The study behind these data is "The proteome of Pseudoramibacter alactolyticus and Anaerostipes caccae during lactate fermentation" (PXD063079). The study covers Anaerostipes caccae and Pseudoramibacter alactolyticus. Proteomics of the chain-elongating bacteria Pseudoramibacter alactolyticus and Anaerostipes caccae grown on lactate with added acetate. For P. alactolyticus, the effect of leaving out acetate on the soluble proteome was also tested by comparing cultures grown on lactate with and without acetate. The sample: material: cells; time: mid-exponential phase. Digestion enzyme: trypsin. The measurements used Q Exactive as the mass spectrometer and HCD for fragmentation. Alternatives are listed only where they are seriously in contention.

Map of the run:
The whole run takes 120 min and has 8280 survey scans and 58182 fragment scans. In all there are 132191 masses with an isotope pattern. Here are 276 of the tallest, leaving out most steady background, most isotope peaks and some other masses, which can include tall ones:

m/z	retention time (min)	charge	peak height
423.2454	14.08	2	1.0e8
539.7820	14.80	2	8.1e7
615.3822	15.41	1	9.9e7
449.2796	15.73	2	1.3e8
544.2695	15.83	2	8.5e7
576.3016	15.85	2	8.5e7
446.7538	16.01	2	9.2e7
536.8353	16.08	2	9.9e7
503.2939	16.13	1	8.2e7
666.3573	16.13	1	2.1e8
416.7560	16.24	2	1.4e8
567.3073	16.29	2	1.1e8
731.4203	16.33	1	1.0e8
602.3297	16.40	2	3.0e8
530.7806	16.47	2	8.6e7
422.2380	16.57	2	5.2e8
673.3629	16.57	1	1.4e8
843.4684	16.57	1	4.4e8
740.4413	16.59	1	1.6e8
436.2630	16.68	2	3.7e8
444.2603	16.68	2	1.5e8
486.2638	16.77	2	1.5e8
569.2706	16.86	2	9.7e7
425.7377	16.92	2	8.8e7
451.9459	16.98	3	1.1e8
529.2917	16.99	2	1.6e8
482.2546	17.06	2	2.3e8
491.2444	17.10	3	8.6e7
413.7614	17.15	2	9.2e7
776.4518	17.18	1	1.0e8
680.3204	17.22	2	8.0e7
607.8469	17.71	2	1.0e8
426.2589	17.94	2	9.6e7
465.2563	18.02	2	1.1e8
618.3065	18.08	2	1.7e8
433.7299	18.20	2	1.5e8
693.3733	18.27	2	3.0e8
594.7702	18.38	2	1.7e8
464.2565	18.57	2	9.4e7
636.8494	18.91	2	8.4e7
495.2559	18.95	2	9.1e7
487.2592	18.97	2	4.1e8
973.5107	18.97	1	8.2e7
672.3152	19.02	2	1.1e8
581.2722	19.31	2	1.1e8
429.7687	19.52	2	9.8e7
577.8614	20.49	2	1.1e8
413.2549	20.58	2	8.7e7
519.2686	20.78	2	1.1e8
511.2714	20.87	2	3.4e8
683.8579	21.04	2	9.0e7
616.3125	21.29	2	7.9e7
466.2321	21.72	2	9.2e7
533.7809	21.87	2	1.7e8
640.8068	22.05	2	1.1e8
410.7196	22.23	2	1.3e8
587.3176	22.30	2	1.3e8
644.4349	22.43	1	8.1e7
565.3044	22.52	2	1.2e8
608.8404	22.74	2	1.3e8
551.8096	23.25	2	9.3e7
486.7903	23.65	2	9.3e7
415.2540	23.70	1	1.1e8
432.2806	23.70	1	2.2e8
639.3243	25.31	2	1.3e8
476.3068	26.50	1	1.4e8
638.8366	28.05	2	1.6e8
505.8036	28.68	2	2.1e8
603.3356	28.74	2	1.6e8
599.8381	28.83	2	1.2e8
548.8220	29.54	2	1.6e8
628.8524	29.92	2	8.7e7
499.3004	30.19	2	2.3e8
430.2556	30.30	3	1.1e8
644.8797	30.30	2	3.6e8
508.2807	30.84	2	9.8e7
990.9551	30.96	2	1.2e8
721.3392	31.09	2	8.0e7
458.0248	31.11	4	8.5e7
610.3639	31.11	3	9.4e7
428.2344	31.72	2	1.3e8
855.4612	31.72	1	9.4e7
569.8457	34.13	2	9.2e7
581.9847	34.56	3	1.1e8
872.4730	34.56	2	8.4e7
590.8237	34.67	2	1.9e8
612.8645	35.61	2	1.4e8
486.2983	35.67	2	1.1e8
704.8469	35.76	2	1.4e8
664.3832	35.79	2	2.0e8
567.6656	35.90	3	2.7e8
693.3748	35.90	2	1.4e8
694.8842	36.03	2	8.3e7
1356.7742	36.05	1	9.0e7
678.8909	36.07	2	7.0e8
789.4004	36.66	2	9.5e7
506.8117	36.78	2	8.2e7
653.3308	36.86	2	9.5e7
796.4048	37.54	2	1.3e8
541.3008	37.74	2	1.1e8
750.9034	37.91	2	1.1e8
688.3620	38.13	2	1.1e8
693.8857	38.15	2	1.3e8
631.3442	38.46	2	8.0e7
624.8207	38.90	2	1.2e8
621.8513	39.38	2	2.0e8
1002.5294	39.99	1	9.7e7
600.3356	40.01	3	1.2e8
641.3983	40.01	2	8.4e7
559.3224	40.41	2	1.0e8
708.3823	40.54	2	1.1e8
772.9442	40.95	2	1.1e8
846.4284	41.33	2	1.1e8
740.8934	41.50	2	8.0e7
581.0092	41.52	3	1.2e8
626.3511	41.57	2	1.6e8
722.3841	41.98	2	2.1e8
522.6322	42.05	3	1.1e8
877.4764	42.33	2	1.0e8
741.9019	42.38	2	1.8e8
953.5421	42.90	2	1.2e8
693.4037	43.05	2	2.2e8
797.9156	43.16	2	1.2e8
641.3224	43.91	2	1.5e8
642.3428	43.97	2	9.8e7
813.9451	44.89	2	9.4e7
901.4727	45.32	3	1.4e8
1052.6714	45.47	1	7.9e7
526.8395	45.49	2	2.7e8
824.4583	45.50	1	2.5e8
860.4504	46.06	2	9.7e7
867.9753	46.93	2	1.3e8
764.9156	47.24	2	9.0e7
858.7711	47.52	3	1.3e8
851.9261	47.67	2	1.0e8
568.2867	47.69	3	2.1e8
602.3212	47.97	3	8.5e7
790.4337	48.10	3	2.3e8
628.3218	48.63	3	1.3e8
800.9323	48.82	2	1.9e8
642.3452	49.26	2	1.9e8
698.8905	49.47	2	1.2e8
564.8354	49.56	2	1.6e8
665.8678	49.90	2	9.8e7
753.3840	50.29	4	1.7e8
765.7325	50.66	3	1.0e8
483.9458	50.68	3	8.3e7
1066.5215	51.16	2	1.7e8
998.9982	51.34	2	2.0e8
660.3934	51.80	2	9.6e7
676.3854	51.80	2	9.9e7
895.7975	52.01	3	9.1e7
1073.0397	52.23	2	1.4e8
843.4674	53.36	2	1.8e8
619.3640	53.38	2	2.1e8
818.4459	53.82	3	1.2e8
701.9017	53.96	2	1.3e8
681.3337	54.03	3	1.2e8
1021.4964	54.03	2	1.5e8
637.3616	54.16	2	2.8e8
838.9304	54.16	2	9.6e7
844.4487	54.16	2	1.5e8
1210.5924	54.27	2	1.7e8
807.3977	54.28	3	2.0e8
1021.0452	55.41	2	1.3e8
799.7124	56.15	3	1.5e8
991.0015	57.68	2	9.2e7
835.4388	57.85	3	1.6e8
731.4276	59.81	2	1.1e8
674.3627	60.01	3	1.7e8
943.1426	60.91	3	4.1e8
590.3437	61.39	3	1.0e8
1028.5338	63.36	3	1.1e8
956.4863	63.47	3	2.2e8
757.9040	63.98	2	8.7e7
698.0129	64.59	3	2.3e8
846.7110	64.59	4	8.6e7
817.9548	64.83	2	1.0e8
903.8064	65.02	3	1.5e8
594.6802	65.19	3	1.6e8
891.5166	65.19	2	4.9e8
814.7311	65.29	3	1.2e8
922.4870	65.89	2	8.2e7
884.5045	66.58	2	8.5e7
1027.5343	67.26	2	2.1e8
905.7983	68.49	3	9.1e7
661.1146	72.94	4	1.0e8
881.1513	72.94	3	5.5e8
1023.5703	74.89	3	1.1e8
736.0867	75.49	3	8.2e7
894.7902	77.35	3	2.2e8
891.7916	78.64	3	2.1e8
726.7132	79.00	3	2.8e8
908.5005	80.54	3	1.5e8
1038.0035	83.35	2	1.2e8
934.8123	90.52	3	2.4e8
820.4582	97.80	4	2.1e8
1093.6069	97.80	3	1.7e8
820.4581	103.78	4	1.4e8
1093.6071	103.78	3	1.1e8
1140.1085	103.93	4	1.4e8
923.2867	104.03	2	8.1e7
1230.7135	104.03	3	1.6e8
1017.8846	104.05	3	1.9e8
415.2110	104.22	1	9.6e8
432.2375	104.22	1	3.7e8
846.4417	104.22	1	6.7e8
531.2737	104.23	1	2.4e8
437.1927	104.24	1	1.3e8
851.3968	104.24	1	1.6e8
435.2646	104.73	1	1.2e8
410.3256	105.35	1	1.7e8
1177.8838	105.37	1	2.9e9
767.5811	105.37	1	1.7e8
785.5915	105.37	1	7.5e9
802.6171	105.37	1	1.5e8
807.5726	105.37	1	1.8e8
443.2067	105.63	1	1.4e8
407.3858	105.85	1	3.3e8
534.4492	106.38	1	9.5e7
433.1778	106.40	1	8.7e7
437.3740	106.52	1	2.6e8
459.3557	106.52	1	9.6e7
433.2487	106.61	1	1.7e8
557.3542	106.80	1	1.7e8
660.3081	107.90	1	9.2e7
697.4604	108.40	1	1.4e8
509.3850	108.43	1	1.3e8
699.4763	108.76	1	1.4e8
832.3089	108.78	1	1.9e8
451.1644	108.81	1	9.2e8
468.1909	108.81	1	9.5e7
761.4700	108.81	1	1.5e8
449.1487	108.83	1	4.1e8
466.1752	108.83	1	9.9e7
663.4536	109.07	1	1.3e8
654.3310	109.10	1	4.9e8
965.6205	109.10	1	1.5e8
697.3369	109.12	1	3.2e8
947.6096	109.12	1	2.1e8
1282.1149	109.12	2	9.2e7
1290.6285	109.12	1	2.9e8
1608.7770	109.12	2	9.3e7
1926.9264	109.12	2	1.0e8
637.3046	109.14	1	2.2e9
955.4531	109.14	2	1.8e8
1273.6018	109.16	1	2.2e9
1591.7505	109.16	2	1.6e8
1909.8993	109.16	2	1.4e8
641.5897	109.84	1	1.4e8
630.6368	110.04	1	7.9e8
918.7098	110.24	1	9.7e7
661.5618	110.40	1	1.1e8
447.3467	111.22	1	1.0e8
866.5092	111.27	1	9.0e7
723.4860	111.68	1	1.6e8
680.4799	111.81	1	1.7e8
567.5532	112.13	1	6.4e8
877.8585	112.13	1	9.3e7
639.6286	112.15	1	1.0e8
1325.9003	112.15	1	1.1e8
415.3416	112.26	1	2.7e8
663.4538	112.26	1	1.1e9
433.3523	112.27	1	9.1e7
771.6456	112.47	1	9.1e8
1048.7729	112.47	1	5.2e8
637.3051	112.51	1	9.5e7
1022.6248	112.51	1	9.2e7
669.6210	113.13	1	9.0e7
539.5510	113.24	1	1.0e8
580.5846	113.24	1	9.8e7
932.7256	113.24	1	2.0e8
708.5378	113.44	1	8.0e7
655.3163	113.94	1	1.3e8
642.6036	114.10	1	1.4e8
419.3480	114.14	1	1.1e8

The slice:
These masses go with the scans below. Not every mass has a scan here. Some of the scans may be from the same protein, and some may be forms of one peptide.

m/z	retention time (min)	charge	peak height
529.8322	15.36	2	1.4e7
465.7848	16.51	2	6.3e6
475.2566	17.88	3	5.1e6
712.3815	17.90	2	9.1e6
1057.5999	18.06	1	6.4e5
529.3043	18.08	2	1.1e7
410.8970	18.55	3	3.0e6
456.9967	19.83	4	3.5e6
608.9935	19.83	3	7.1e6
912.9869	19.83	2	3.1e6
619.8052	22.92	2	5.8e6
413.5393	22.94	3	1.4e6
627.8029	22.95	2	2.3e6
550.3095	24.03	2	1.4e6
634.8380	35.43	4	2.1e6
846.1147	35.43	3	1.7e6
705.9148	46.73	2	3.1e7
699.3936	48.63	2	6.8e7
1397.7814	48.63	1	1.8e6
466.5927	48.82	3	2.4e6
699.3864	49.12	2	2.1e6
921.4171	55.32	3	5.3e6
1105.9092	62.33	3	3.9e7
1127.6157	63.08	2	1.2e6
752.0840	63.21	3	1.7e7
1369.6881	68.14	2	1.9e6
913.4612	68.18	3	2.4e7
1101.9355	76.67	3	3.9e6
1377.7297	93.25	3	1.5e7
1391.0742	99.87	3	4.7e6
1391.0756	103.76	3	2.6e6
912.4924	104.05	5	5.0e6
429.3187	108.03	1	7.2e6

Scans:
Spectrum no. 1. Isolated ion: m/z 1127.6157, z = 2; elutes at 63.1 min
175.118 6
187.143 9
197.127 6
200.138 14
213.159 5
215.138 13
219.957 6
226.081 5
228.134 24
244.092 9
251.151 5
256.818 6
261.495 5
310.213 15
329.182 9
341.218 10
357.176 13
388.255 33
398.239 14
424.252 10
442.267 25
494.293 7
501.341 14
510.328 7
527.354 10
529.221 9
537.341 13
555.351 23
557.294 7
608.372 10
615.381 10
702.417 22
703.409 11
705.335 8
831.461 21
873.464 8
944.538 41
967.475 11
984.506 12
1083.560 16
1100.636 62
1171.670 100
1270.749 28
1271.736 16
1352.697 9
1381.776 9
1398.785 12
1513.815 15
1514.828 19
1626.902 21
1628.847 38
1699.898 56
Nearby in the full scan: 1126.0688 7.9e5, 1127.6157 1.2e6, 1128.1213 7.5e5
Annotated peaks: a2+ 187.143; b2-H2O+ 197.127; internal LN-CO 200.138; internal VL 213.159; b2+ 215.138; internal LN 228.134; internal DQ 244.092; b3-H2O+ 310.213; internal TLN 329.182; internal LNL 341.218; y4+ 388.255; b4-H2O+ 424.252; b4+ 442.267; y5+ 501.341; a5+ 527.354; b5-H2O+ 537.341; b5+ 555.351; b6-H2O+ 608.372; y6+ 615.381; y7+ 702.417; y8+ 831.461; y9+ 944.538; b9-NH3+ 967.475; b9+ 984.506; b10+ 1083.560; y11+ 1100.636; y12+ 1171.670; y13+ 1270.749; y14-NH3+ 1381.776; y14+ 1398.785; y15+ 1513.815; y15+ isotope 1514.828; y16+ 1628.847; y17+ 1699.898
Peptide: LTLNLADDQVAGVLESNIGALK, probability 0.99
Protein: Uncharacterized protein (HMP0721_1535, E6MHQ0)

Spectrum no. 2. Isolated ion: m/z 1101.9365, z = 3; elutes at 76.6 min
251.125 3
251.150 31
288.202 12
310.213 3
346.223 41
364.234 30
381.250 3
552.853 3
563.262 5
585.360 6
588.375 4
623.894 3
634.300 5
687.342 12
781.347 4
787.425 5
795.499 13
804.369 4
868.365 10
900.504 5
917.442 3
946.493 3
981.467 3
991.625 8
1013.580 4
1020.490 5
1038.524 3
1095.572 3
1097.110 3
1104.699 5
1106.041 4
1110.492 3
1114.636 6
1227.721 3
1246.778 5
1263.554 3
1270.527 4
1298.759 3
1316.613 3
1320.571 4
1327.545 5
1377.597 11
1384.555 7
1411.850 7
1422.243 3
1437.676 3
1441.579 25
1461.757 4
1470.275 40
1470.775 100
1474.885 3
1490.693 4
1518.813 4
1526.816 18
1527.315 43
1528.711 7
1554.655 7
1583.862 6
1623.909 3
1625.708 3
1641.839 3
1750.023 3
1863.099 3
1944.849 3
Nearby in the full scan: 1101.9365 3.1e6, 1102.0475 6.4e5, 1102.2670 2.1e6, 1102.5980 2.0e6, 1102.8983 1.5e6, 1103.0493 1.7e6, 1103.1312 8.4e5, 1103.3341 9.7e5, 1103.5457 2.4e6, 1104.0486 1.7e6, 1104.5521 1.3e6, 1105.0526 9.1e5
Annotated peaks: b2+ 251.150; b3-H2O+ 346.223; b3+ 364.234; y7+ 787.425; y8+ 900.504; y9+ 1013.580; b18++ 1038.524; y20++ 1097.110; y10+ 1114.636; y11+ 1227.721; y12+ 1298.759; y13+ 1411.850; y26-NH3++ 1461.757; y26++ 1470.275; y26++ isotope 1470.775; y27++ 1526.816; y27++ isotope 1527.315; y15+ 1623.909
Peptide: HIIPFMLEELREGNPDIAITLLVATGFHR via the M+1 peak, probability 0.90
Protein: Uncharacterized protein (HMP0721_1535, E6MHQ0)

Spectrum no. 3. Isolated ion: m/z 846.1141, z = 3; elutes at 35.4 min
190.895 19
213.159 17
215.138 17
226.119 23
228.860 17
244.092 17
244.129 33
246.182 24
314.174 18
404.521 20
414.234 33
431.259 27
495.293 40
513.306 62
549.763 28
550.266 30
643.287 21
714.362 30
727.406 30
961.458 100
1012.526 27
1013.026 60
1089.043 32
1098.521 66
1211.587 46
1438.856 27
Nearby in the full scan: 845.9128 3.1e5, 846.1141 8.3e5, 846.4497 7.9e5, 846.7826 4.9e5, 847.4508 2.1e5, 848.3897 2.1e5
Annotated peaks: internal IV 213.159; internal DK 244.129; y2+ 246.182; internal VVD 314.174; b4+ 414.234; y4+ 431.259; b5-H2O+ 495.293; b5+ 513.306; y11++ 549.763; y11++ isotope 550.266; b7+ 727.406; y10+ 961.458; y19++ 1012.526; y19++ isotope 1013.026; b21++ 1089.043; y11+ 1098.521; y12+ 1211.587
Peptide: LGDKVVDEEKIVIHDSADAAANVK, probability 0.90
Protein: Uncharacterized protein (HMP0721_1535, E6MHQ0)

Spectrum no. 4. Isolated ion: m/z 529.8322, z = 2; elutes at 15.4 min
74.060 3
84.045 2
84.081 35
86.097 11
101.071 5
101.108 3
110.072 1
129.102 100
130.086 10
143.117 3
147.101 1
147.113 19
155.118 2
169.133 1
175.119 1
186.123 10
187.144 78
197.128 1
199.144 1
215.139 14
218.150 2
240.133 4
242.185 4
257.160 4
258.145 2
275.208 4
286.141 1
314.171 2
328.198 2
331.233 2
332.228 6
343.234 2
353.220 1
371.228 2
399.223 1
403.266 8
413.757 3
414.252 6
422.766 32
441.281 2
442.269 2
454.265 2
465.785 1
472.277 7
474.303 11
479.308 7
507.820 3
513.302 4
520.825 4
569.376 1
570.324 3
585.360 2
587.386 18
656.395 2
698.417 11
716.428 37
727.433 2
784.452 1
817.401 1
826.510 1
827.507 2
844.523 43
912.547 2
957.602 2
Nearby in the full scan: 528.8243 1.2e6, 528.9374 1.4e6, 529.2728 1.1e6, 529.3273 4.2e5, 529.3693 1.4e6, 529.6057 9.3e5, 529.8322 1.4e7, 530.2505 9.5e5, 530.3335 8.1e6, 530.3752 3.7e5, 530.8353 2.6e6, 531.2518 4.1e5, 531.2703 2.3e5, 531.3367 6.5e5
Annotated peaks: a1+ 74.060; E-H2O immonium 84.045; K-NH3 immonium 84.081; L/I immonium 86.097; K immonium 101.108; y1-H2O+ 129.102; y1-NH3+ 130.086; y1+ 147.113; internal GK 186.123; a2+ 187.144; b2-H2O+ 197.128; b2+ 215.139; internal KE-H2O 240.133; internal LK 242.185; internal AGK 257.160; internal KE 258.145; y2+ 275.208; internal ELA 314.171; internal AAGK 328.198; y3+ 332.228; b3+ 343.234; internal LKE-H2O 353.220; internal LKE 371.228; y4+ 403.266; y8-H2O++ 413.757; y8-NH3++ 414.252; y8++ 422.766; internal KELA 442.269; b4-H2O+ 454.265; b4+ 472.277; y5+ 474.303; y9++ 479.308; p-H2O++ 520.825; b5+ 585.360; y6+ 587.386; b6+ 656.395; y7-H2O+ 698.417; y7+ 716.428; b7+ 727.433; b8+ 784.452; y8-H2O+ 826.510; y8+ 844.523; b9+ 912.547; y9+ 957.602
Peptide: TLKELAAGKK, probability 0.99
Protein: Uncharacterized protein (HMP0721_1535, E6MHQ0)

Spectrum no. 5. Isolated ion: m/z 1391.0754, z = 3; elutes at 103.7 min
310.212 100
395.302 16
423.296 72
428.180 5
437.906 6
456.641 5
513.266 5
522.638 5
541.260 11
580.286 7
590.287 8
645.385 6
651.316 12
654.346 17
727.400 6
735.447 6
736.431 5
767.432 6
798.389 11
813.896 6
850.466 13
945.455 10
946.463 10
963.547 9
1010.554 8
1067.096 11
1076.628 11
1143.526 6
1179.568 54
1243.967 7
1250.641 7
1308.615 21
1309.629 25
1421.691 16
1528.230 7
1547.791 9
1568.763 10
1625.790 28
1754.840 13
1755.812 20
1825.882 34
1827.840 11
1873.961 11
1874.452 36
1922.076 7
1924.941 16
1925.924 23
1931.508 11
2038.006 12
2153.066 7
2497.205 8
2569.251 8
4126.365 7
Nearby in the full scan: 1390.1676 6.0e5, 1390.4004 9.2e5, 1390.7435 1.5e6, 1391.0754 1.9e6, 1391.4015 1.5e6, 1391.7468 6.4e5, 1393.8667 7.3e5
Annotated peaks: internal VLP 310.212; internal PSGAD 428.180; internal PSGADL 541.260; y6+ 580.286; y11++ 590.287; y7+ 651.316; y8+ 798.389; y9+ 945.455; y9+ isotope 946.463; y11+ 1179.568; y12+ 1308.615; y12+ isotope 1309.629; y13+ 1421.691; y14+ 1568.763; y15+ 1625.790; y16+ 1754.840; y17+ 1825.882; y18+ 1924.941; y19+ 2038.006
Peptide: IGVLPSGADLIIDK(+42.01)VAAETDLLVAEGFIEPHFFAGFSGGR, probability 0.70; alternatively (+42.01)-IGVLPSGADLIIDKVAAETDLLVAEGFIEPHFFAGFSGGR, probability 0.20
Same sequence; the site is what is uncertain.
Protein: Uncharacterized protein (HMP0721_1535, E6MHQ0)

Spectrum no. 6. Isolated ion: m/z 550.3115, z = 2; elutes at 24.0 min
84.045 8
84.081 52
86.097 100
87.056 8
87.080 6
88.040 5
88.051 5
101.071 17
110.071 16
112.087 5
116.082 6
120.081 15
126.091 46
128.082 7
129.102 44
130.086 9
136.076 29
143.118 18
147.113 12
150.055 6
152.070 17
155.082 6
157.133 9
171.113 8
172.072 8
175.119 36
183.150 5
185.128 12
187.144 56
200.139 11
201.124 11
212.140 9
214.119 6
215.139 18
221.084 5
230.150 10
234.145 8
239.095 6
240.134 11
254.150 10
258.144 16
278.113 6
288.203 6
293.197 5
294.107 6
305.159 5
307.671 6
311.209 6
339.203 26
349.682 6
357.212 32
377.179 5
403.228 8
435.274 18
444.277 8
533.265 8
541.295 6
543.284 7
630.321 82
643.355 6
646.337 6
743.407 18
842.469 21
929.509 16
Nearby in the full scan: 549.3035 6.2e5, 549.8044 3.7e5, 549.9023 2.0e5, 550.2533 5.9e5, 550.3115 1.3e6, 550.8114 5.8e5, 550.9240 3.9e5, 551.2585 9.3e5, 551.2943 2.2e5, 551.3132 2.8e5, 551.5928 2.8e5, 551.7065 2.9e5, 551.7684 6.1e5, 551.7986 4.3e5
Annotated peaks: L/I immonium 86.097; D immonium 88.040; R-NH3 immonium 112.087; K(ac)-NH3 immonium 126.091; a1+ 143.118; internal PG 155.082; y1+ 175.119; a2+ 230.150; b2-H2O+ 240.134; internal PGV 254.150; b2+ 258.144; b3-H2O+ 339.203; b3+ 357.212; y3+ 377.179; y5+ 533.265; p-H2O++ 541.295; y6+ 630.321; y7+ 743.407; y8+ 842.469; y9+ 929.509
Peptide: K(+42.01)SVLPGVSDR, probability 0.95
Protein: Uncharacterized protein (HMP0721_1535, E6MHQ0)

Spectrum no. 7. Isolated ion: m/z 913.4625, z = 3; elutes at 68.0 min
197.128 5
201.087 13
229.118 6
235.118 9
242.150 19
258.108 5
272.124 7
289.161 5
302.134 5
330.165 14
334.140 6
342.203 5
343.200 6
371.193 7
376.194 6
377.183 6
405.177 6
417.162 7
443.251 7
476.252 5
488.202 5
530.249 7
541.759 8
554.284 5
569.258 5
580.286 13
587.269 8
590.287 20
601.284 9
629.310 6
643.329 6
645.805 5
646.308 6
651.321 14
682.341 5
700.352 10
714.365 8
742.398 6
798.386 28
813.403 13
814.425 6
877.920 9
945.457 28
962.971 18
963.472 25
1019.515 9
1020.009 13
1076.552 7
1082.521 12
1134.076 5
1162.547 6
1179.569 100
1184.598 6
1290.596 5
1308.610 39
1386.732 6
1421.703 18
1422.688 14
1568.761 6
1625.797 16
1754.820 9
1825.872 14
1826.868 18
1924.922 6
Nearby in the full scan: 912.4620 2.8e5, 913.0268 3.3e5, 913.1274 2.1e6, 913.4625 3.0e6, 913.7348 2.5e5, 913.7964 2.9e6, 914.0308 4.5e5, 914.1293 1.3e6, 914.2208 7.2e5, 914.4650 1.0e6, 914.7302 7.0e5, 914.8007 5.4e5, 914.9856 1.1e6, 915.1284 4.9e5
Annotated peaks: internal AE 201.087; internal DL 229.118; internal PH 235.118; b3+ 242.150; internal AEG 258.108; internal AAE 272.124; y3+ 289.161; internal AET 302.134; internal TDL 330.165; internal EGF 334.140; internal DLL 342.203; a4+ 343.200; b4+ 371.193; y4+ 376.194; internal AEGF 405.177; internal AETD 417.162; internal TDLL 443.251; y10++ 541.759; b6-H2O+ 569.258; y6+ 580.286; b6+ 587.269; y11++ 590.287; y12-H2O++ 645.805; y12-NH3++ 646.308; y7+ 651.321; b7-H2O+ 682.341; b7+ 700.352; y8+ 798.386; y15++ 813.403; y16++ 877.920; y9+ 945.457; y18++ 962.971; y18++ isotope 963.472; y19++ 1019.515; y19++ isotope 1020.009; y10+ 1082.521; y11-NH3+ 1162.547; y11+ 1179.569; y12-H2O+ 1290.596; y12+ 1308.610; y13+ 1421.703; y14+ 1568.761; y15+ 1625.797; y16+ 1754.820; y17+ 1825.872; y17+ isotope 1826.868; y18+ 1924.922
Peptide: VAAETDLLVAEGFIEPHFFAGFSGGR via the M+1 peak, probability 0.99
Protein: Uncharacterized protein (HMP0721_1535, E6MHQ0)

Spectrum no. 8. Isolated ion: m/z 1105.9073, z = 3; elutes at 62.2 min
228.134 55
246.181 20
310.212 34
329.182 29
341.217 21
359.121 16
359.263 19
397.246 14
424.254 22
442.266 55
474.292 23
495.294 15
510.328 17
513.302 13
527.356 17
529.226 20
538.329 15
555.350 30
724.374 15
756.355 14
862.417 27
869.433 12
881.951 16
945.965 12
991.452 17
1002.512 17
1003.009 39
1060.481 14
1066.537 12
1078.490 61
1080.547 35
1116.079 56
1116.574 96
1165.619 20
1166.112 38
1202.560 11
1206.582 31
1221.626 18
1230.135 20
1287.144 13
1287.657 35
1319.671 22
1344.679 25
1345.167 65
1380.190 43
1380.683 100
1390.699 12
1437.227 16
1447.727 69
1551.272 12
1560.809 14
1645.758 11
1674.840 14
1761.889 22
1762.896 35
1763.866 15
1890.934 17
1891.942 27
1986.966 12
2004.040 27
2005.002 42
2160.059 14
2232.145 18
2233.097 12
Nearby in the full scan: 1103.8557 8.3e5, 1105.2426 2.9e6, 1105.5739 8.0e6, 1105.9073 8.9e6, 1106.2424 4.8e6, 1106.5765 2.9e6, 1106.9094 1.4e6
Annotated peaks: internal LN 228.134; y2+ 246.181; b3-H2O+ 310.212; internal TLN 329.182; internal LNL 341.217; internal DDQ 359.121; y3+ 359.263; b4-H2O+ 424.254; b4+ 442.266; y4+ 474.292; a5+ 527.356; b5-NH3+ 538.329; b5+ 555.350; y14++ 724.374; y8+ 862.417; y18++ 945.965; y9+ 991.452; y19++ 1002.512; y19++ isotope 1003.009; y10-H2O+ 1060.481; b10-NH3+ 1066.537; y10+ 1078.490; y21++ 1080.547; y22++ 1116.079; y22++ isotope 1116.574; y23++ 1165.619; y23++ isotope 1166.112; y11+ 1206.582; y25++ 1287.144; y25++ isotope 1287.657; y12+ 1319.671; y26++ 1344.679; y27++ 1380.190; y27++ isotope 1380.683; y13+ 1390.699; y14+ 1447.727; y15+ 1560.809; y16+ 1674.840; y17+ 1761.889; y17+ isotope 1762.896; y18+ 1890.934; y18+ isotope 1891.942; y19-NH3+ 1986.966; y19+ 2004.040
Peptide: LTLNLADDQVAGVLESNIGALKSEGSEDDIVK via the M+2 peak, probability 0.75; alternatively LTLNLADDQ(+0.98)VAGVLESNIGALKSEGSEDDIVK via the M+1 peak, probability 0.20
The 1 Da shift has two readings: isotope or deamidation.
Protein: Uncharacterized protein (HMP0721_1535, E6MHQ0)

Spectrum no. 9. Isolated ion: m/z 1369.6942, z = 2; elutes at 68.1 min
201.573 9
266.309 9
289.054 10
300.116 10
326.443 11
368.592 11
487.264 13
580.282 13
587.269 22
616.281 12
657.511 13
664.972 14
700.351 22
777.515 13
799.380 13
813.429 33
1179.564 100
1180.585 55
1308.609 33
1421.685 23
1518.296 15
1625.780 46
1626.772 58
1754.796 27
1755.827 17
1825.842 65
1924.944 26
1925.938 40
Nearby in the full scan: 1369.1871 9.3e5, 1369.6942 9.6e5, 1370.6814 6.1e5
Annotated peaks: y6+ 580.282; b6+ 587.269; b7+ 700.351; b8+ 813.429; y11+ 1179.564; y12+ 1308.609; y13+ 1421.685; y15+ 1625.780; y15+ isotope 1626.772; y16+ 1754.796; y17+ 1825.842; y18+ 1924.944; y18+ isotope 1925.938
Peptide: VAAETDLLVAEGFIEPHFFAGFSGGR via the M+1 peak, probability 0.90
Protein: Uncharacterized protein (HMP0721_1535, E6MHQ0)

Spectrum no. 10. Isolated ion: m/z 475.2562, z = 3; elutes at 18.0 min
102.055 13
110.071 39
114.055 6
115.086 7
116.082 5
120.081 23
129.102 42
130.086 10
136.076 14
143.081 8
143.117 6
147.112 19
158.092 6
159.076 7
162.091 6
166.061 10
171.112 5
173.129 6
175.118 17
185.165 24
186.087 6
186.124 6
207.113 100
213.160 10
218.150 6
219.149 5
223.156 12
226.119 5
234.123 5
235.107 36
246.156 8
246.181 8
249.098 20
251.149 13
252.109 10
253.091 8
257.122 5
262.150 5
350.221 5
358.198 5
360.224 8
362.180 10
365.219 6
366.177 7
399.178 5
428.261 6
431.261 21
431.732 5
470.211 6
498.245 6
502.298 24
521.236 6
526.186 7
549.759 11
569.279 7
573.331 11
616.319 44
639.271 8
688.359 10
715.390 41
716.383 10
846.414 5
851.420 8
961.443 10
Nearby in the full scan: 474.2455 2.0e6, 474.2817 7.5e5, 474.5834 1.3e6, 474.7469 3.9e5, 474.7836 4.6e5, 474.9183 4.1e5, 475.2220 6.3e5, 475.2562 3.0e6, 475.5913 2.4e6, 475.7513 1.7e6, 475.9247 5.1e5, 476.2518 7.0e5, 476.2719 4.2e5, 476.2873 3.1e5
Relative to scan 3, the neutral mass is about 1112.57 Da lighter. Shared peaks include scan 3's y2+, y4+, y10+ and y11++.
Annotated peaks: H immonium 110.071; y1-H2O+ 129.102; y1-NH3+ 130.086; y1+ 147.112; a2+ 185.165; b2+ 213.160; y2+ 246.181; internal AAN 257.122; internal VIH 350.221; y3+ 360.224; internal IHD 366.177; y4+ 431.261; y5+ 502.298; y11++ 549.759; y6+ 573.331; y7+ 688.359; b8+ 851.420; y10+ 961.443
Peptide: IVIHDSADAAANVK, probability 0.99
Protein: Uncharacterized protein (HMP0721_1535, E6MHQ0)

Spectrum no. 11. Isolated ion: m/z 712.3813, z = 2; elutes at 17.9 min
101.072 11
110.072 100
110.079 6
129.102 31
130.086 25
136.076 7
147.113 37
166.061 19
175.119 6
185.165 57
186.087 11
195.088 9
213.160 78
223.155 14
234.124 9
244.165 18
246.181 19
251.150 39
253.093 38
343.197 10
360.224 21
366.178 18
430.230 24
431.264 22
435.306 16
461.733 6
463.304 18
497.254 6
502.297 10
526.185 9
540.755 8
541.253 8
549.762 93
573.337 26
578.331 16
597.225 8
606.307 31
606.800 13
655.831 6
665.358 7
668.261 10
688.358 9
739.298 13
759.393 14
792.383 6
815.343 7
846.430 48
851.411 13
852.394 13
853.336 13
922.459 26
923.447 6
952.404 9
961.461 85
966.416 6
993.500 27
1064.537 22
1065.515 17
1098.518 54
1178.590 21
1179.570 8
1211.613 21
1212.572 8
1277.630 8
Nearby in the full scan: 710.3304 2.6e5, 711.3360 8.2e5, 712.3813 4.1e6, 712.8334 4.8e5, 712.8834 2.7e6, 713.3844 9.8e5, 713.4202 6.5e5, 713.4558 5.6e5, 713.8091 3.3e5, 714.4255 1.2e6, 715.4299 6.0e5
The same neutral mass as scan 10, at another charge and at about the same time. Recurring here: scan 10's y2+, y3+, y4+, y5+, y6+, y7+, y10+ and y11++.
Annotated peaks: H immonium 110.072; y1-H2O+ 129.102; y1-NH3+ 130.086; y1+ 147.113; a2+ 185.165; internal AN 186.087; b2+ 213.160; internal IH-CO 223.155; y2+ 246.181; internal IH 251.150; internal HD 253.093; y3-NH3+ 343.197; y3+ 360.224; internal IHD 366.178; y4+ 431.264; a4+ 435.306; b9++ 461.733; b4+ 463.304; b10++ 497.254; y5+ 502.297; y11-H2O++ 540.755; y11-NH3++ 541.253; y11++ 549.762; y6+ 573.337; b5+ 578.331; y12++ 606.307; y13++ 655.831; b6+ 665.358; y7+ 688.358; y8+ 759.393; y9+ 846.430; b8+ 851.411; b9+ 922.459; y10+ 961.461; b10+ 993.500; b11+ 1064.537; y11+ 1098.518; b12+ 1178.590; y12+ 1211.613; b13+ 1277.630
Peptide: IVIHDSADAAANVK, probability 0.99
Protein: Uncharacterized protein (HMP0721_1535, E6MHQ0)

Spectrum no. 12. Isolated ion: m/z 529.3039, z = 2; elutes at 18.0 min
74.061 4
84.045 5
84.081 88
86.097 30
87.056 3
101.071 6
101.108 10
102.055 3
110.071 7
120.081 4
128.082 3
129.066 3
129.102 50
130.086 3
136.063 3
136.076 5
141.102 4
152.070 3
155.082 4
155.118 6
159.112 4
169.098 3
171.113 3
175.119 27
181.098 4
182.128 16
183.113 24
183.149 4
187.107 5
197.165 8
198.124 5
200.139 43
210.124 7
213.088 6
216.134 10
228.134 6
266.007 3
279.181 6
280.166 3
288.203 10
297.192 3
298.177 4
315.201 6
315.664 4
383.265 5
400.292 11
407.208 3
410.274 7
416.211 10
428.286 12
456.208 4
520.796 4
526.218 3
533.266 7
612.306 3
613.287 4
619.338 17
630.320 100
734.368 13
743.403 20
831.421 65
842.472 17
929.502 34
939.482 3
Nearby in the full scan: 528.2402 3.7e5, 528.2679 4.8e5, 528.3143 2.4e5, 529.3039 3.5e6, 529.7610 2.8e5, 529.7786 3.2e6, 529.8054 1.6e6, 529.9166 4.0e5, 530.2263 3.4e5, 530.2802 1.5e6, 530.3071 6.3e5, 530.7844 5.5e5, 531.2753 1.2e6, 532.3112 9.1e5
Relative to scan 6, this peptide measures about 42.02 Da lighter. Recurring here: that scan's y1+, y5+, y6+, y7+, y8+ and y9+. Moved by the same mass: scan 6's b2+ to 216.134, b3+ to 315.201.
Annotated peaks: K-NH3 immonium 84.081; L/I immonium 86.097; a1+ 101.108; y1+ 175.119; b2-H2O+ 198.124; b2+ 216.134; b3-H2O+ 297.192; b3-NH3+ 298.177; b3+ 315.201; y6++ 315.664; a4+ 400.292; b4-H2O+ 410.274; b4+ 428.286; internal PGVSD 456.208; y5+ 533.266; y6-H2O+ 612.306; y6-NH3+ 613.287; y6+ 630.320; y7+ 743.403; y8+ 842.472; y9+ 929.502
Peptide: KSVLPGVSDR, probability 0.99
Protein: Uncharacterized protein (HMP0721_1535, E6MHQ0)

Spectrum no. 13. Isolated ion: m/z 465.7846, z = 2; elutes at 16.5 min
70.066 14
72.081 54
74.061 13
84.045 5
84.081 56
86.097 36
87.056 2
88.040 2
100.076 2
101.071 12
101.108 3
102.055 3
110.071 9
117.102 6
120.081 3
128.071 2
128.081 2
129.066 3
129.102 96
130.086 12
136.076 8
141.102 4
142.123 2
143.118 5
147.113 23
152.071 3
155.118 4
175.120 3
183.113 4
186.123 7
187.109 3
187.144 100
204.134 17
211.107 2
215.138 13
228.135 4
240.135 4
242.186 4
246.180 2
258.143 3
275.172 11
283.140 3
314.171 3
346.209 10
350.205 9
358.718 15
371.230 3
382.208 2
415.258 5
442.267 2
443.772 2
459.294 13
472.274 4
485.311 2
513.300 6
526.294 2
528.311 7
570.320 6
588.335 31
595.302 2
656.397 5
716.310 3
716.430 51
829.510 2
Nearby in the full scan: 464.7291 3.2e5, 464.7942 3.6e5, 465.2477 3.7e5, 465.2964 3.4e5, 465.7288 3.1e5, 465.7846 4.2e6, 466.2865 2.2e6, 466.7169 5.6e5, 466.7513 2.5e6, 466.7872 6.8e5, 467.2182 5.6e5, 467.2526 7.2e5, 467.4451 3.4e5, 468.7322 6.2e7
Compared with scan 4, the neutral mass is about 128.10 Da lighter. The peaks in common include scan 4's b2+, b4+, b6+ and y1+. Moved by the same mass: scan 4's y3+ to 204.134 (y2+ here), y4+ to 275.172 (y3+ here), y5+ to 346.209 (y4+ here), y6+ to 459.294 (y5+ here), y7+ to 588.335 (y6+ here).
Annotated peaks: a1+ 74.061; E-H2O immonium 84.045; K-NH3 immonium 84.081; L/I immonium 86.097; internal AG-CO 101.071; K immonium 101.108; E immonium 102.055; internal AG 129.066; y1-H2O+ 129.102; y1-NH3+ 130.086; y1+ 147.113; y2-H2O+ 186.123; y2-NH3+ 187.109; a2+ 187.144; y2+ 204.134; b2+ 215.138; internal LK 242.186; y3-NH3+ 258.143; y3+ 275.172; internal ELA 314.171; y4+ 346.209; y7-NH3++ 350.205; y7++ 358.718; internal LKE 371.230; y8++ 415.258; y5-NH3+ 442.267; y5+ 459.294; b4+ 472.274; y6-H2O+ 570.320; y6+ 588.335; b6+ 656.397; y7+ 716.430; y8+ 829.510
Peptide: TLKELAAGK, probability 0.99
Protein: Uncharacterized protein (HMP0721_1535, E6MHQ0)

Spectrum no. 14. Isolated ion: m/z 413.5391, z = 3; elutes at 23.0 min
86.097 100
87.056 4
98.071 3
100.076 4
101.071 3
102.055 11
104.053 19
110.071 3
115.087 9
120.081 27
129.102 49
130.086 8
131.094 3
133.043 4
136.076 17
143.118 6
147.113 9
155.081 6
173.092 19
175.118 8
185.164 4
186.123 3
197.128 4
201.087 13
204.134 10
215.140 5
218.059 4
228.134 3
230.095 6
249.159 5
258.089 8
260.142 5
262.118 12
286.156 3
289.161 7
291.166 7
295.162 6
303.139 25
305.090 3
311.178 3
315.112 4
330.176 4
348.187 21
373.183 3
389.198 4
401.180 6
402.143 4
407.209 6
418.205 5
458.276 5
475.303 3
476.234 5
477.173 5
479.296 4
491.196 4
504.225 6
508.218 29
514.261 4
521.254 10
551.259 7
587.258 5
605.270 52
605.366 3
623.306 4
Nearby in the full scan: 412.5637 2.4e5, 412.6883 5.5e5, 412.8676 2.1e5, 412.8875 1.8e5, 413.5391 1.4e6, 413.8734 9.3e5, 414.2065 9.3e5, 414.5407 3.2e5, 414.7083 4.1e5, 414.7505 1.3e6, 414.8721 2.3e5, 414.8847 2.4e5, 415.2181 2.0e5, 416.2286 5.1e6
Annotated peaks: L/I immonium 86.097; N immonium 87.056; M immonium 104.053; F immonium 120.081; y1-H2O+ 129.102; y1-NH3+ 130.086; C(cam) immonium 133.043; y1+ 147.113; y2-H2O+ 186.123; y2+ 204.134; internal C(+57.02)G 218.059; internal NI 228.134; internal PC(+57.02)-CO 230.095; internal PC(+57.02) 258.089; b2+ 260.142; internal FN 262.118; y3+ 291.166; y6++ 303.139; internal C(+57.02)GS 305.090; internal PC(+57.02)G 315.112; y4-H2O+ 330.176; y4+ 348.187; b3-H2O+ 389.198; internal PC(+57.02)GS 402.143; b3+ 407.209; y5-NH3+ 491.196; b4-NH3+ 504.225; y5+ 508.218; b4+ 521.254; y6-H2O+ 587.258; y6+ 605.270
Peptide: MKFNIPC(+57.02)GSGK, probability 0.99
Protein: Uncharacterized protein (HMP0721_1535, E6MHQ0)

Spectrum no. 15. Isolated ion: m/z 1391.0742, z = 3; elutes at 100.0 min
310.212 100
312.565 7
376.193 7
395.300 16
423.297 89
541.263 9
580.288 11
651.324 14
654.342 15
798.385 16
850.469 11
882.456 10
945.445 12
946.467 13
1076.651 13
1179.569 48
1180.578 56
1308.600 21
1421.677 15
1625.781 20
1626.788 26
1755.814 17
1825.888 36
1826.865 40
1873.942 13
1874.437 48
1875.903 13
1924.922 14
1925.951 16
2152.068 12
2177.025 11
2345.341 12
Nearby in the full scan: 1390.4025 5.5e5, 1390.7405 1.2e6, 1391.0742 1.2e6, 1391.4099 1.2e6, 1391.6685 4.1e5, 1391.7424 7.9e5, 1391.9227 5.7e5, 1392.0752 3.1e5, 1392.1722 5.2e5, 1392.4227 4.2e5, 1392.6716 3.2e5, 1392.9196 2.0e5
Annotated peaks: internal VLP 310.212; y4+ 376.193; internal PSGADL 541.263; y6+ 580.288; y7+ 651.324; y8+ 798.385; y9+ 945.445; y11+ 1179.569; y11+ isotope 1180.578; y12+ 1308.600; y13+ 1421.677; y15+ 1625.781; y15+ isotope 1626.788; y17+ 1825.888; y18+ 1924.922
Peptide: IGVLPSGADLIIDK(+42.01)VAAETDLLVAEGFIEPHFFAGFSGGR, probability 0.85
Protein: Uncharacterized protein (HMP0721_1535, E6MHQ0)

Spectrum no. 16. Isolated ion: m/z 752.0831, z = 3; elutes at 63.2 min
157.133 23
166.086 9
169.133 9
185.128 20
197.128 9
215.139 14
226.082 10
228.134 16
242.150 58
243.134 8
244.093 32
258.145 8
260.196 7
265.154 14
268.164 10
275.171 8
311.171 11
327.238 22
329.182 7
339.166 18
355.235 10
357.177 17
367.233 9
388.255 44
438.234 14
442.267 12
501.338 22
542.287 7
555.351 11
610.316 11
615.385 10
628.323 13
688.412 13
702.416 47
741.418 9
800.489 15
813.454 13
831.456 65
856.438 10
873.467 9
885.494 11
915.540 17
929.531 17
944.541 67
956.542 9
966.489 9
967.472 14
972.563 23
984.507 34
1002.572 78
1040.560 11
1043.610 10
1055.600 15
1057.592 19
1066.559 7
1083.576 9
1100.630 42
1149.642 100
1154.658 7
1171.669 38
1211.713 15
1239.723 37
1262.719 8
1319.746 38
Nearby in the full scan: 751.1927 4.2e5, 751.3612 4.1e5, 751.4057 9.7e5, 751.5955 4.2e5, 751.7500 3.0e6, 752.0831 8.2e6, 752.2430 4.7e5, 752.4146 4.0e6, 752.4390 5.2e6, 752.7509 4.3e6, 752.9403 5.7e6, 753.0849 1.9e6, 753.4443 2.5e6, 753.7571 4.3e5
The same neutral mass as scan 1, in a different charge state and at about the same time. The peaks in common include scan 1's y4+, y5+, y6+, y7+, y8+, y9+, y11+ and y12+.
Annotated peaks: b2-H2O+ 197.128; b2+ 215.139; internal VAG 228.134; internal IGA 242.150; y2+ 260.196; internal TLN-H2O 311.171; internal TLN 329.182; internal IGAL 355.235; y4+ 388.255; b4+ 442.267; y5+ 501.338; b5+ 555.351; y6+ 615.385; y7+ 702.416; b7+ 741.418; y8-H2O+ 813.454; y8+ 831.456; b8+ 856.438; y9+ 944.541; b9-H2O+ 966.489; b9-NH3+ 967.472; b9+ 984.507; y10+ 1043.610; b10+ 1083.576; y11+ 1100.630; y12-NH3+ 1154.658; y12+ 1171.669
Peptide: LTLNLADDQVAGVLESNIGALK, probability 0.98
Protein: Uncharacterized protein (HMP0721_1535, E6MHQ0)

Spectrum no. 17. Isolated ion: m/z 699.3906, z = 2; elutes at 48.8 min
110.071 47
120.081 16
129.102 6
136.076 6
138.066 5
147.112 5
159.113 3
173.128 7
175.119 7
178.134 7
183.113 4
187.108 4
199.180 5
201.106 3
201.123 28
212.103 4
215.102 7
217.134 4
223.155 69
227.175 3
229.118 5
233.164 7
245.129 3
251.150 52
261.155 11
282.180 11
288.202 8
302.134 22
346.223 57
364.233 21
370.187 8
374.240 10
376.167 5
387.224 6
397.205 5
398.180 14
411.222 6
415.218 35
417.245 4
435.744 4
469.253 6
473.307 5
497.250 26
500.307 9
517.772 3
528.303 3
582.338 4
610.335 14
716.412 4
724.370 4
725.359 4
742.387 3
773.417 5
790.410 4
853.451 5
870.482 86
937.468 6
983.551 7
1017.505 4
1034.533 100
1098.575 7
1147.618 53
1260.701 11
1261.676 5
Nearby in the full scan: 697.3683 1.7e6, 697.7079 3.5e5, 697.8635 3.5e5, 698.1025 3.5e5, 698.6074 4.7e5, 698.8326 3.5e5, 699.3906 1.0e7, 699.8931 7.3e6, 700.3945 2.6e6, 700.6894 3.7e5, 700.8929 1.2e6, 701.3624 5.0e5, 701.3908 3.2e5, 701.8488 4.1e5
Annotated peaks: H immonium 110.071; F immonium 120.081; y1+ 175.119; internal II-CO 199.180; internal PF-CO 217.134; a2+ 223.155; internal II 227.175; internal PF 245.129; b2+ 251.150; y2+ 288.202; b3-H2O+ 346.223; b3+ 364.233; internal PFM 376.167; y3+ 417.245; y8++ 517.772; y6+ 790.410; y7+ 937.468; y8-NH3+ 1017.505; y8+ 1034.533; y9+ 1147.618; y10+ 1260.701
Peptide: HIIPFMLEELR, probability 0.90
Protein: Uncharacterized protein (HMP0721_1535, E6MHQ0)

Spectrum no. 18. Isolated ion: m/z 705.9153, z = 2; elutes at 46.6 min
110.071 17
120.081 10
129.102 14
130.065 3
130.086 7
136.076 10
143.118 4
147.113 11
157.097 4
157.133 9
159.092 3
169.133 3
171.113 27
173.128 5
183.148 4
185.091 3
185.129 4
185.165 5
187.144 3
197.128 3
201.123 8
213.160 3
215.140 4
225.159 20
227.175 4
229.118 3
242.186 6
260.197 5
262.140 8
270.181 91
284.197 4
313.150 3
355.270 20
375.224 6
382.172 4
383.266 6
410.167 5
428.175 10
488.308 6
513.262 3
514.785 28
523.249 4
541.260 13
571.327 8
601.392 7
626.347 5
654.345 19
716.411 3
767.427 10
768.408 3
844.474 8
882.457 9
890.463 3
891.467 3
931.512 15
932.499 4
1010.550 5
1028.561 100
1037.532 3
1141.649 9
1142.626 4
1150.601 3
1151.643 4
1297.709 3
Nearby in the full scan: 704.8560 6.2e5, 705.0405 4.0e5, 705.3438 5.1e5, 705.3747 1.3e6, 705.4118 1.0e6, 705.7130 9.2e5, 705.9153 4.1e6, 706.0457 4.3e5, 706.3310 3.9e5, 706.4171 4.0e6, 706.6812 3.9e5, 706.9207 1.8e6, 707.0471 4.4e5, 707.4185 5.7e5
Annotated peaks: y1-H2O+ 129.102; y1-NH3+ 130.086; a2+ 143.118; y1+ 147.113; internal GV 157.097; b2+ 171.113; internal PS 185.091; internal VL-CO 185.165; internal DL-CO 201.123; internal VL 213.160; internal LI 227.175; internal DL 229.118; a3+ 242.186; y2+ 262.140; b3+ 270.181; internal PSGA 313.150; a4+ 355.270; y3+ 375.224; b4+ 383.266; internal PSGAD 428.175; y4+ 488.308; y10++ 514.785; internal PSGADL 541.260; y11++ 571.327; y5+ 601.392; y8+ 844.474; y9+ 931.512; y10-H2O+ 1010.550; y10+ 1028.561; y11+ 1141.649
Peptide: IGVLPSGADLIIDK, probability 0.99
Protein: Uncharacterized protein (HMP0721_1535, E6MHQ0)

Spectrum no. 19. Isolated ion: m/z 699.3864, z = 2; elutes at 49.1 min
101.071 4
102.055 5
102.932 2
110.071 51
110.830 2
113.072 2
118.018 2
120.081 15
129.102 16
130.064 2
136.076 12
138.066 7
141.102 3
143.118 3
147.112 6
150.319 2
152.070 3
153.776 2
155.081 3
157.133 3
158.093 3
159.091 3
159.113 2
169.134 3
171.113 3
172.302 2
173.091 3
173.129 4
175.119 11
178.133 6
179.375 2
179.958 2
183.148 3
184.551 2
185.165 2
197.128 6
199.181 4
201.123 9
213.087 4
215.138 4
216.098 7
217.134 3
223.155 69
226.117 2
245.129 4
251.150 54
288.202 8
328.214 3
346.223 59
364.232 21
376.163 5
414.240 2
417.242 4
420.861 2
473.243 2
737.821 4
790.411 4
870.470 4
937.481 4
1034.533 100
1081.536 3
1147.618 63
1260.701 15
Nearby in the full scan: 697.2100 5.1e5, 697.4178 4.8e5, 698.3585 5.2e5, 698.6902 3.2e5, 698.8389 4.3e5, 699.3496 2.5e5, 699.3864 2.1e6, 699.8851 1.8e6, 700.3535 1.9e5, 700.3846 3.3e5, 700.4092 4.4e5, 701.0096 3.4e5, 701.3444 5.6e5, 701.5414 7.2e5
Same precursor as scan 17 and at about the same time. Recurring here: scan 17's y1+, y2+, y3+, y6+, y7+, y8+, y9+ and y10+.
Annotated peaks: E immonium 102.055; H immonium 110.071; F immonium 120.081; y1-NH3+ 158.093; y1+ 175.119; internal PF-CO 217.134; a2+ 223.155; internal PF 245.129; b2+ 251.150; y2+ 288.202; b3-H2O+ 346.223; b3+ 364.232; y3+ 417.242; y6+ 790.411; y7+ 937.481; y8+ 1034.533; y9+ 1147.618; y10+ 1260.701
Peptide: HIIPFMLEELR, probability 0.99
Protein: Uncharacterized protein (HMP0721_1535, E6MHQ0)

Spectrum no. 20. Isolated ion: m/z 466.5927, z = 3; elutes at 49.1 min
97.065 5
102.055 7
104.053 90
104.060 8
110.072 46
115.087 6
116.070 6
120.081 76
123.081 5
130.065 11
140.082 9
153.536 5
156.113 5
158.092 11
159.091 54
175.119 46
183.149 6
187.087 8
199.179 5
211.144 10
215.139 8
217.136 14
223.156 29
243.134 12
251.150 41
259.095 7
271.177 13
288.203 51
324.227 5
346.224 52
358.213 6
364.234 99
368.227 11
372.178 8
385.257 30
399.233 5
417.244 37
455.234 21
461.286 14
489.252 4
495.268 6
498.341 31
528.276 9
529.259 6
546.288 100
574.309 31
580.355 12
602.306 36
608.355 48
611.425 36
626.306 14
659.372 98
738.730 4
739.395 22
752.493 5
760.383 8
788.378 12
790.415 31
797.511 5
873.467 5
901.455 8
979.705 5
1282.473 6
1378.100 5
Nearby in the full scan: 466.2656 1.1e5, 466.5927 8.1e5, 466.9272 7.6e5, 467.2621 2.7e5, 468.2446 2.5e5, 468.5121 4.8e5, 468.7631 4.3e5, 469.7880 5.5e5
The same neutral mass as scan 19, in a different charge state and at about the same time. Shared peaks include that scan's b2+, b3+, y1+, y2+, y3+ and y6+.
Annotated peaks: E immonium 102.055; M immonium 104.053; H immonium 110.072; F immonium 120.081; y1-NH3+ 158.092; y1+ 175.119; internal IP-CO 183.149; internal IP 211.144; internal LE-CO 215.139; a2+ 223.156; internal LE 243.134; b2+ 251.150; internal EE 259.095; y2-NH3+ 271.177; y2+ 288.203; internal IIP 324.227; b3-H2O+ 346.224; internal IPF 358.213; b3+ 364.234; internal LEE 372.178; y3-H2O+ 399.233; y3+ 417.244; b4+ 461.286; internal IPFM 489.252; y4-H2O+ 528.276; y4-NH3+ 529.259; y4+ 546.288; y9++ 574.309; b5+ 608.355; y5+ 659.372; b6+ 739.395; y6+ 790.415
Peptide: HIIPFMLEELR, probability 0.99
Protein: Uncharacterized protein (HMP0721_1535, E6MHQ0)

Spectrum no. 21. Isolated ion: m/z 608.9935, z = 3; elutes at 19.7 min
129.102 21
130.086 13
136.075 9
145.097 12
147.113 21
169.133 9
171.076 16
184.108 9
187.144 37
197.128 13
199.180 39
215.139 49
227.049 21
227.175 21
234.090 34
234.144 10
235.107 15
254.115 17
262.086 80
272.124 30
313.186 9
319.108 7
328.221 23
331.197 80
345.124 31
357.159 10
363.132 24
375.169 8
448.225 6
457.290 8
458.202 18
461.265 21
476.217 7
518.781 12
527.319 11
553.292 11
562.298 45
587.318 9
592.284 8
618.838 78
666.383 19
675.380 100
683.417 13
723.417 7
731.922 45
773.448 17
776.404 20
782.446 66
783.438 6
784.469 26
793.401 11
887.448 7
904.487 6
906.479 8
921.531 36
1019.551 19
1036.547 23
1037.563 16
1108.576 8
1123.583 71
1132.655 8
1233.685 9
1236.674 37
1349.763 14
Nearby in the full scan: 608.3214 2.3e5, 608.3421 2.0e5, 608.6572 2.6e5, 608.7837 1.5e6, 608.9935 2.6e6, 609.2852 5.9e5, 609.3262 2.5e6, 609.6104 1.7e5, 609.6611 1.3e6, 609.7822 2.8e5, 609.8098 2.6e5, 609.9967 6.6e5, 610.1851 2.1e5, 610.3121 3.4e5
Annotated peaks: y1-H2O+ 129.102; y1-NH3+ 130.086; y1+ 147.113; internal PV-CO 169.133; internal TI-CO 187.144; internal PV 197.128; internal II-CO 199.180; internal TI 215.139; internal II 227.175; a2+ 234.090; y2+ 234.144; b2+ 262.086; y3-H2O+ 313.186; internal TII 328.221; y3+ 331.197; b3-H2O+ 345.124; internal C(+57.02)TI-H2O 357.159; b3+ 363.132; internal C(+57.02)TI 375.169; a4+ 448.225; b4-H2O+ 458.202; y8++ 461.265; b4+ 476.217; y9++ 518.781; y5+ 527.319; y10-H2O++ 553.292; y10++ 562.298; y11++ 618.838; y12++ 675.380; y6+ 683.417; y13++ 731.922; y14++ 782.446; y7+ 784.469; y8+ 921.531; y9+ 1036.547; y10+ 1123.583; y11+ 1236.674; y12+ 1349.763
Peptide: TC(+57.02)TIIISDHTRPVPSK, probability 0.99
Protein: Uncharacterized protein (HMP0721_1535, E6MHQ0)

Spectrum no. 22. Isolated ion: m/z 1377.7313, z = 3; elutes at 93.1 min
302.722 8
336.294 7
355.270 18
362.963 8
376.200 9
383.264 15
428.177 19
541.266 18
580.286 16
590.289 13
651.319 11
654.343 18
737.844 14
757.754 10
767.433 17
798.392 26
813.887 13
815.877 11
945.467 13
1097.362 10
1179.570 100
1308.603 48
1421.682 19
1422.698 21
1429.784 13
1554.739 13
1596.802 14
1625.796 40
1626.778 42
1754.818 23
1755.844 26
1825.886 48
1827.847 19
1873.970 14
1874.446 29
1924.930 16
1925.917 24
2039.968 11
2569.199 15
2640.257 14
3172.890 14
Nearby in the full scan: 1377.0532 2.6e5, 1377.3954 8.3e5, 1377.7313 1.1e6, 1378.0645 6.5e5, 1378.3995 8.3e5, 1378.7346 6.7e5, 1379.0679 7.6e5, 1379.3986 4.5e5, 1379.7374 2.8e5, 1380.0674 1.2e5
Annotated peaks: a4+ 355.270; y4+ 376.200; b4+ 383.264; internal PSGAD 428.177; internal PSGADL 541.266; y6+ 580.286; y11++ 590.289; y7+ 651.319; y8+ 798.392; y9+ 945.467; y11+ 1179.570; y12+ 1308.603; y13+ 1421.682; y15+ 1625.796; y16+ 1754.818; y17+ 1825.886; y36++ 1873.970; y18+ 1924.930
Peptide: IGVLPSGADLIIDKVAAETDLLVAEGFIEPHFFAGFSGGR via the M+2 peak, probability 0.90
Protein: Uncharacterized protein (HMP0721_1535, E6MHQ0)

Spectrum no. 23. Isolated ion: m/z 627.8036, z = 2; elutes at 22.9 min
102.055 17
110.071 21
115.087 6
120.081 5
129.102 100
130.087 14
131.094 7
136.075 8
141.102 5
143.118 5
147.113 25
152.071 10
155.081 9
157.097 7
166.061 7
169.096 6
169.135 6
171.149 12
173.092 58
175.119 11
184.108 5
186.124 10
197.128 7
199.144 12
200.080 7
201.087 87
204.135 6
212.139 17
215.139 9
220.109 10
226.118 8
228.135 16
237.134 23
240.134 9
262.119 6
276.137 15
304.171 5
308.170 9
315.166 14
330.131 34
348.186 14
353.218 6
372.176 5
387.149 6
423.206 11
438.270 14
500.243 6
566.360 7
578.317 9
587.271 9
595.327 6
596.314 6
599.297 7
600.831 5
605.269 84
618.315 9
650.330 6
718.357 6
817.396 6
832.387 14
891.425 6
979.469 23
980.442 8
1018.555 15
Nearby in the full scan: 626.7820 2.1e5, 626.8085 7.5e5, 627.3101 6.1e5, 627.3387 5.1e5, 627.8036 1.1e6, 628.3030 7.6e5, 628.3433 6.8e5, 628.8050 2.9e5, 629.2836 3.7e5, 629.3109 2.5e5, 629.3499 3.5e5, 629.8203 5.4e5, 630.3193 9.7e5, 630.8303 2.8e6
Relative to scan 14, this peptide measures about 16.00 Da heavier. Shared peaks include that scan's y1+, y2+, y4+ and y6+. Moved by the same mass: that scan's b2+ to 276.137, b3+ to 423.206.
Annotated peaks: F immonium 120.081; y1-H2O+ 129.102; y1-NH3+ 130.087; y1+ 147.113; y2-H2O+ 186.124; y2+ 204.135; b2-CH4SO+ 212.139; b2+ 276.137; y4+ 348.186; b3+ 423.206; y6-H2O+ 587.271; y6+ 605.269; b5+ 650.330; y7+ 718.357; y8+ 832.387; y9+ 979.469
Peptide: M(+15.99)KFNIPC(+57.02)GSGK, probability 0.99
Protein: Uncharacterized protein (HMP0721_1535, E6MHQ0)

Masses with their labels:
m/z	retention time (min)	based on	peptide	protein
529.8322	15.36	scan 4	TLKELAAGKK	Uncharacterized protein (E6MHQ0)
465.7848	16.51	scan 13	TLKELAAGK	Uncharacterized protein (E6MHQ0)
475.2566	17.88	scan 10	IVIHDSADAAANVK	Uncharacterized protein (E6MHQ0)
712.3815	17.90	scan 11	IVIHDSADAAANVK	Uncharacterized protein (E6MHQ0)
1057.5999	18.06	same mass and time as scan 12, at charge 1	KSVLPGVSDR	Uncharacterized protein (E6MHQ0)
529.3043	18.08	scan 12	KSVLPGVSDR	Uncharacterized protein (E6MHQ0)
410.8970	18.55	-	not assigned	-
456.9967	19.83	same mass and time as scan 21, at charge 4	TC(+57.02)TIIISDHTRPVPSK	Uncharacterized protein (E6MHQ0)
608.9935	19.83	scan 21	TC(+57.02)TIIISDHTRPVPSK	Uncharacterized protein (E6MHQ0)
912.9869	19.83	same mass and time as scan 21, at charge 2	TC(+57.02)TIIISDHTRPVPSK	Uncharacterized protein (E6MHQ0)
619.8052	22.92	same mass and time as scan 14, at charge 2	MKFNIPC(+57.02)GSGK	Uncharacterized protein (E6MHQ0)
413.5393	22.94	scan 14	MKFNIPC(+57.02)GSGK	Uncharacterized protein (E6MHQ0)
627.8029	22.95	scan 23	M(+15.99)KFNIPC(+57.02)GSGK	Uncharacterized protein (E6MHQ0)
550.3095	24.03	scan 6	K(+42.01)SVLPGVSDR	Uncharacterized protein (E6MHQ0)
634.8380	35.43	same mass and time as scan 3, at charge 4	LGDKVVDEEKIVIHDSADAAANVK	Uncharacterized protein (E6MHQ0)
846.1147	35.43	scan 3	LGDKVVDEEKIVIHDSADAAANVK	Uncharacterized protein (E6MHQ0)
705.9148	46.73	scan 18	IGVLPSGADLIIDK	Uncharacterized protein (E6MHQ0)
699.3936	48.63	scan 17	HIIPFMLEELR	Uncharacterized protein (E6MHQ0)
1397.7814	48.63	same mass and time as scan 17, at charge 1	HIIPFMLEELR	Uncharacterized protein (E6MHQ0)
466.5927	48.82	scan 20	HIIPFMLEELR	Uncharacterized protein (E6MHQ0)
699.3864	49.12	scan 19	HIIPFMLEELR	Uncharacterized protein (E6MHQ0)
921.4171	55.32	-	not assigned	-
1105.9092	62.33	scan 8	LTLNLADDQVAGVLESNIGALKSEGSEDDIVK via the M+2 peak (uncertain)	Uncharacterized protein (E6MHQ0)
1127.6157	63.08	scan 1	LTLNLADDQVAGVLESNIGALK	Uncharacterized protein (E6MHQ0)
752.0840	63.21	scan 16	LTLNLADDQVAGVLESNIGALK	Uncharacterized protein (E6MHQ0)
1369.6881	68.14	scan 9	VAAETDLLVAEGFIEPHFFAGFSGGR via the M+1 peak	Uncharacterized protein (E6MHQ0)
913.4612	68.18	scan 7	VAAETDLLVAEGFIEPHFFAGFSGGR via the M+1 peak	Uncharacterized protein (E6MHQ0)
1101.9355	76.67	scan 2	HIIPFMLEELREGNPDIAITLLVATGFHR via the M+1 peak	Uncharacterized protein (E6MHQ0)
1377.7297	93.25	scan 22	IGVLPSGADLIIDKVAAETDLLVAEGFIEPHFFAGFSGGR via the M+2 peak	Uncharacterized protein (E6MHQ0)
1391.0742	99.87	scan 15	IGVLPSGADLIIDK(+42.01)VAAETDLLVAEGFIEPHFFAGFSGGR	Uncharacterized protein (E6MHQ0)
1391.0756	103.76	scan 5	IGVLPSGADLIIDK(+42.01)VAAETDLLVAEGFIEPHFFAGFSGGR (site uncertain)	Uncharacterized protein (E6MHQ0)
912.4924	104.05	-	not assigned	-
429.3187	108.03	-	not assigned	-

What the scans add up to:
- Scans 1, 2, 3, 4, 5, 6, 7, 8, 9, 10, 11, 12, 13, 14, 15, 16, 17, 18, 19, 20, 21, 22 and 23: 14 peptides of Uncharacterized protein (HMP0721_1535, E6MHQ0). These scans cover residues 1-43, 54-108 and 119-192 of its 426 residues.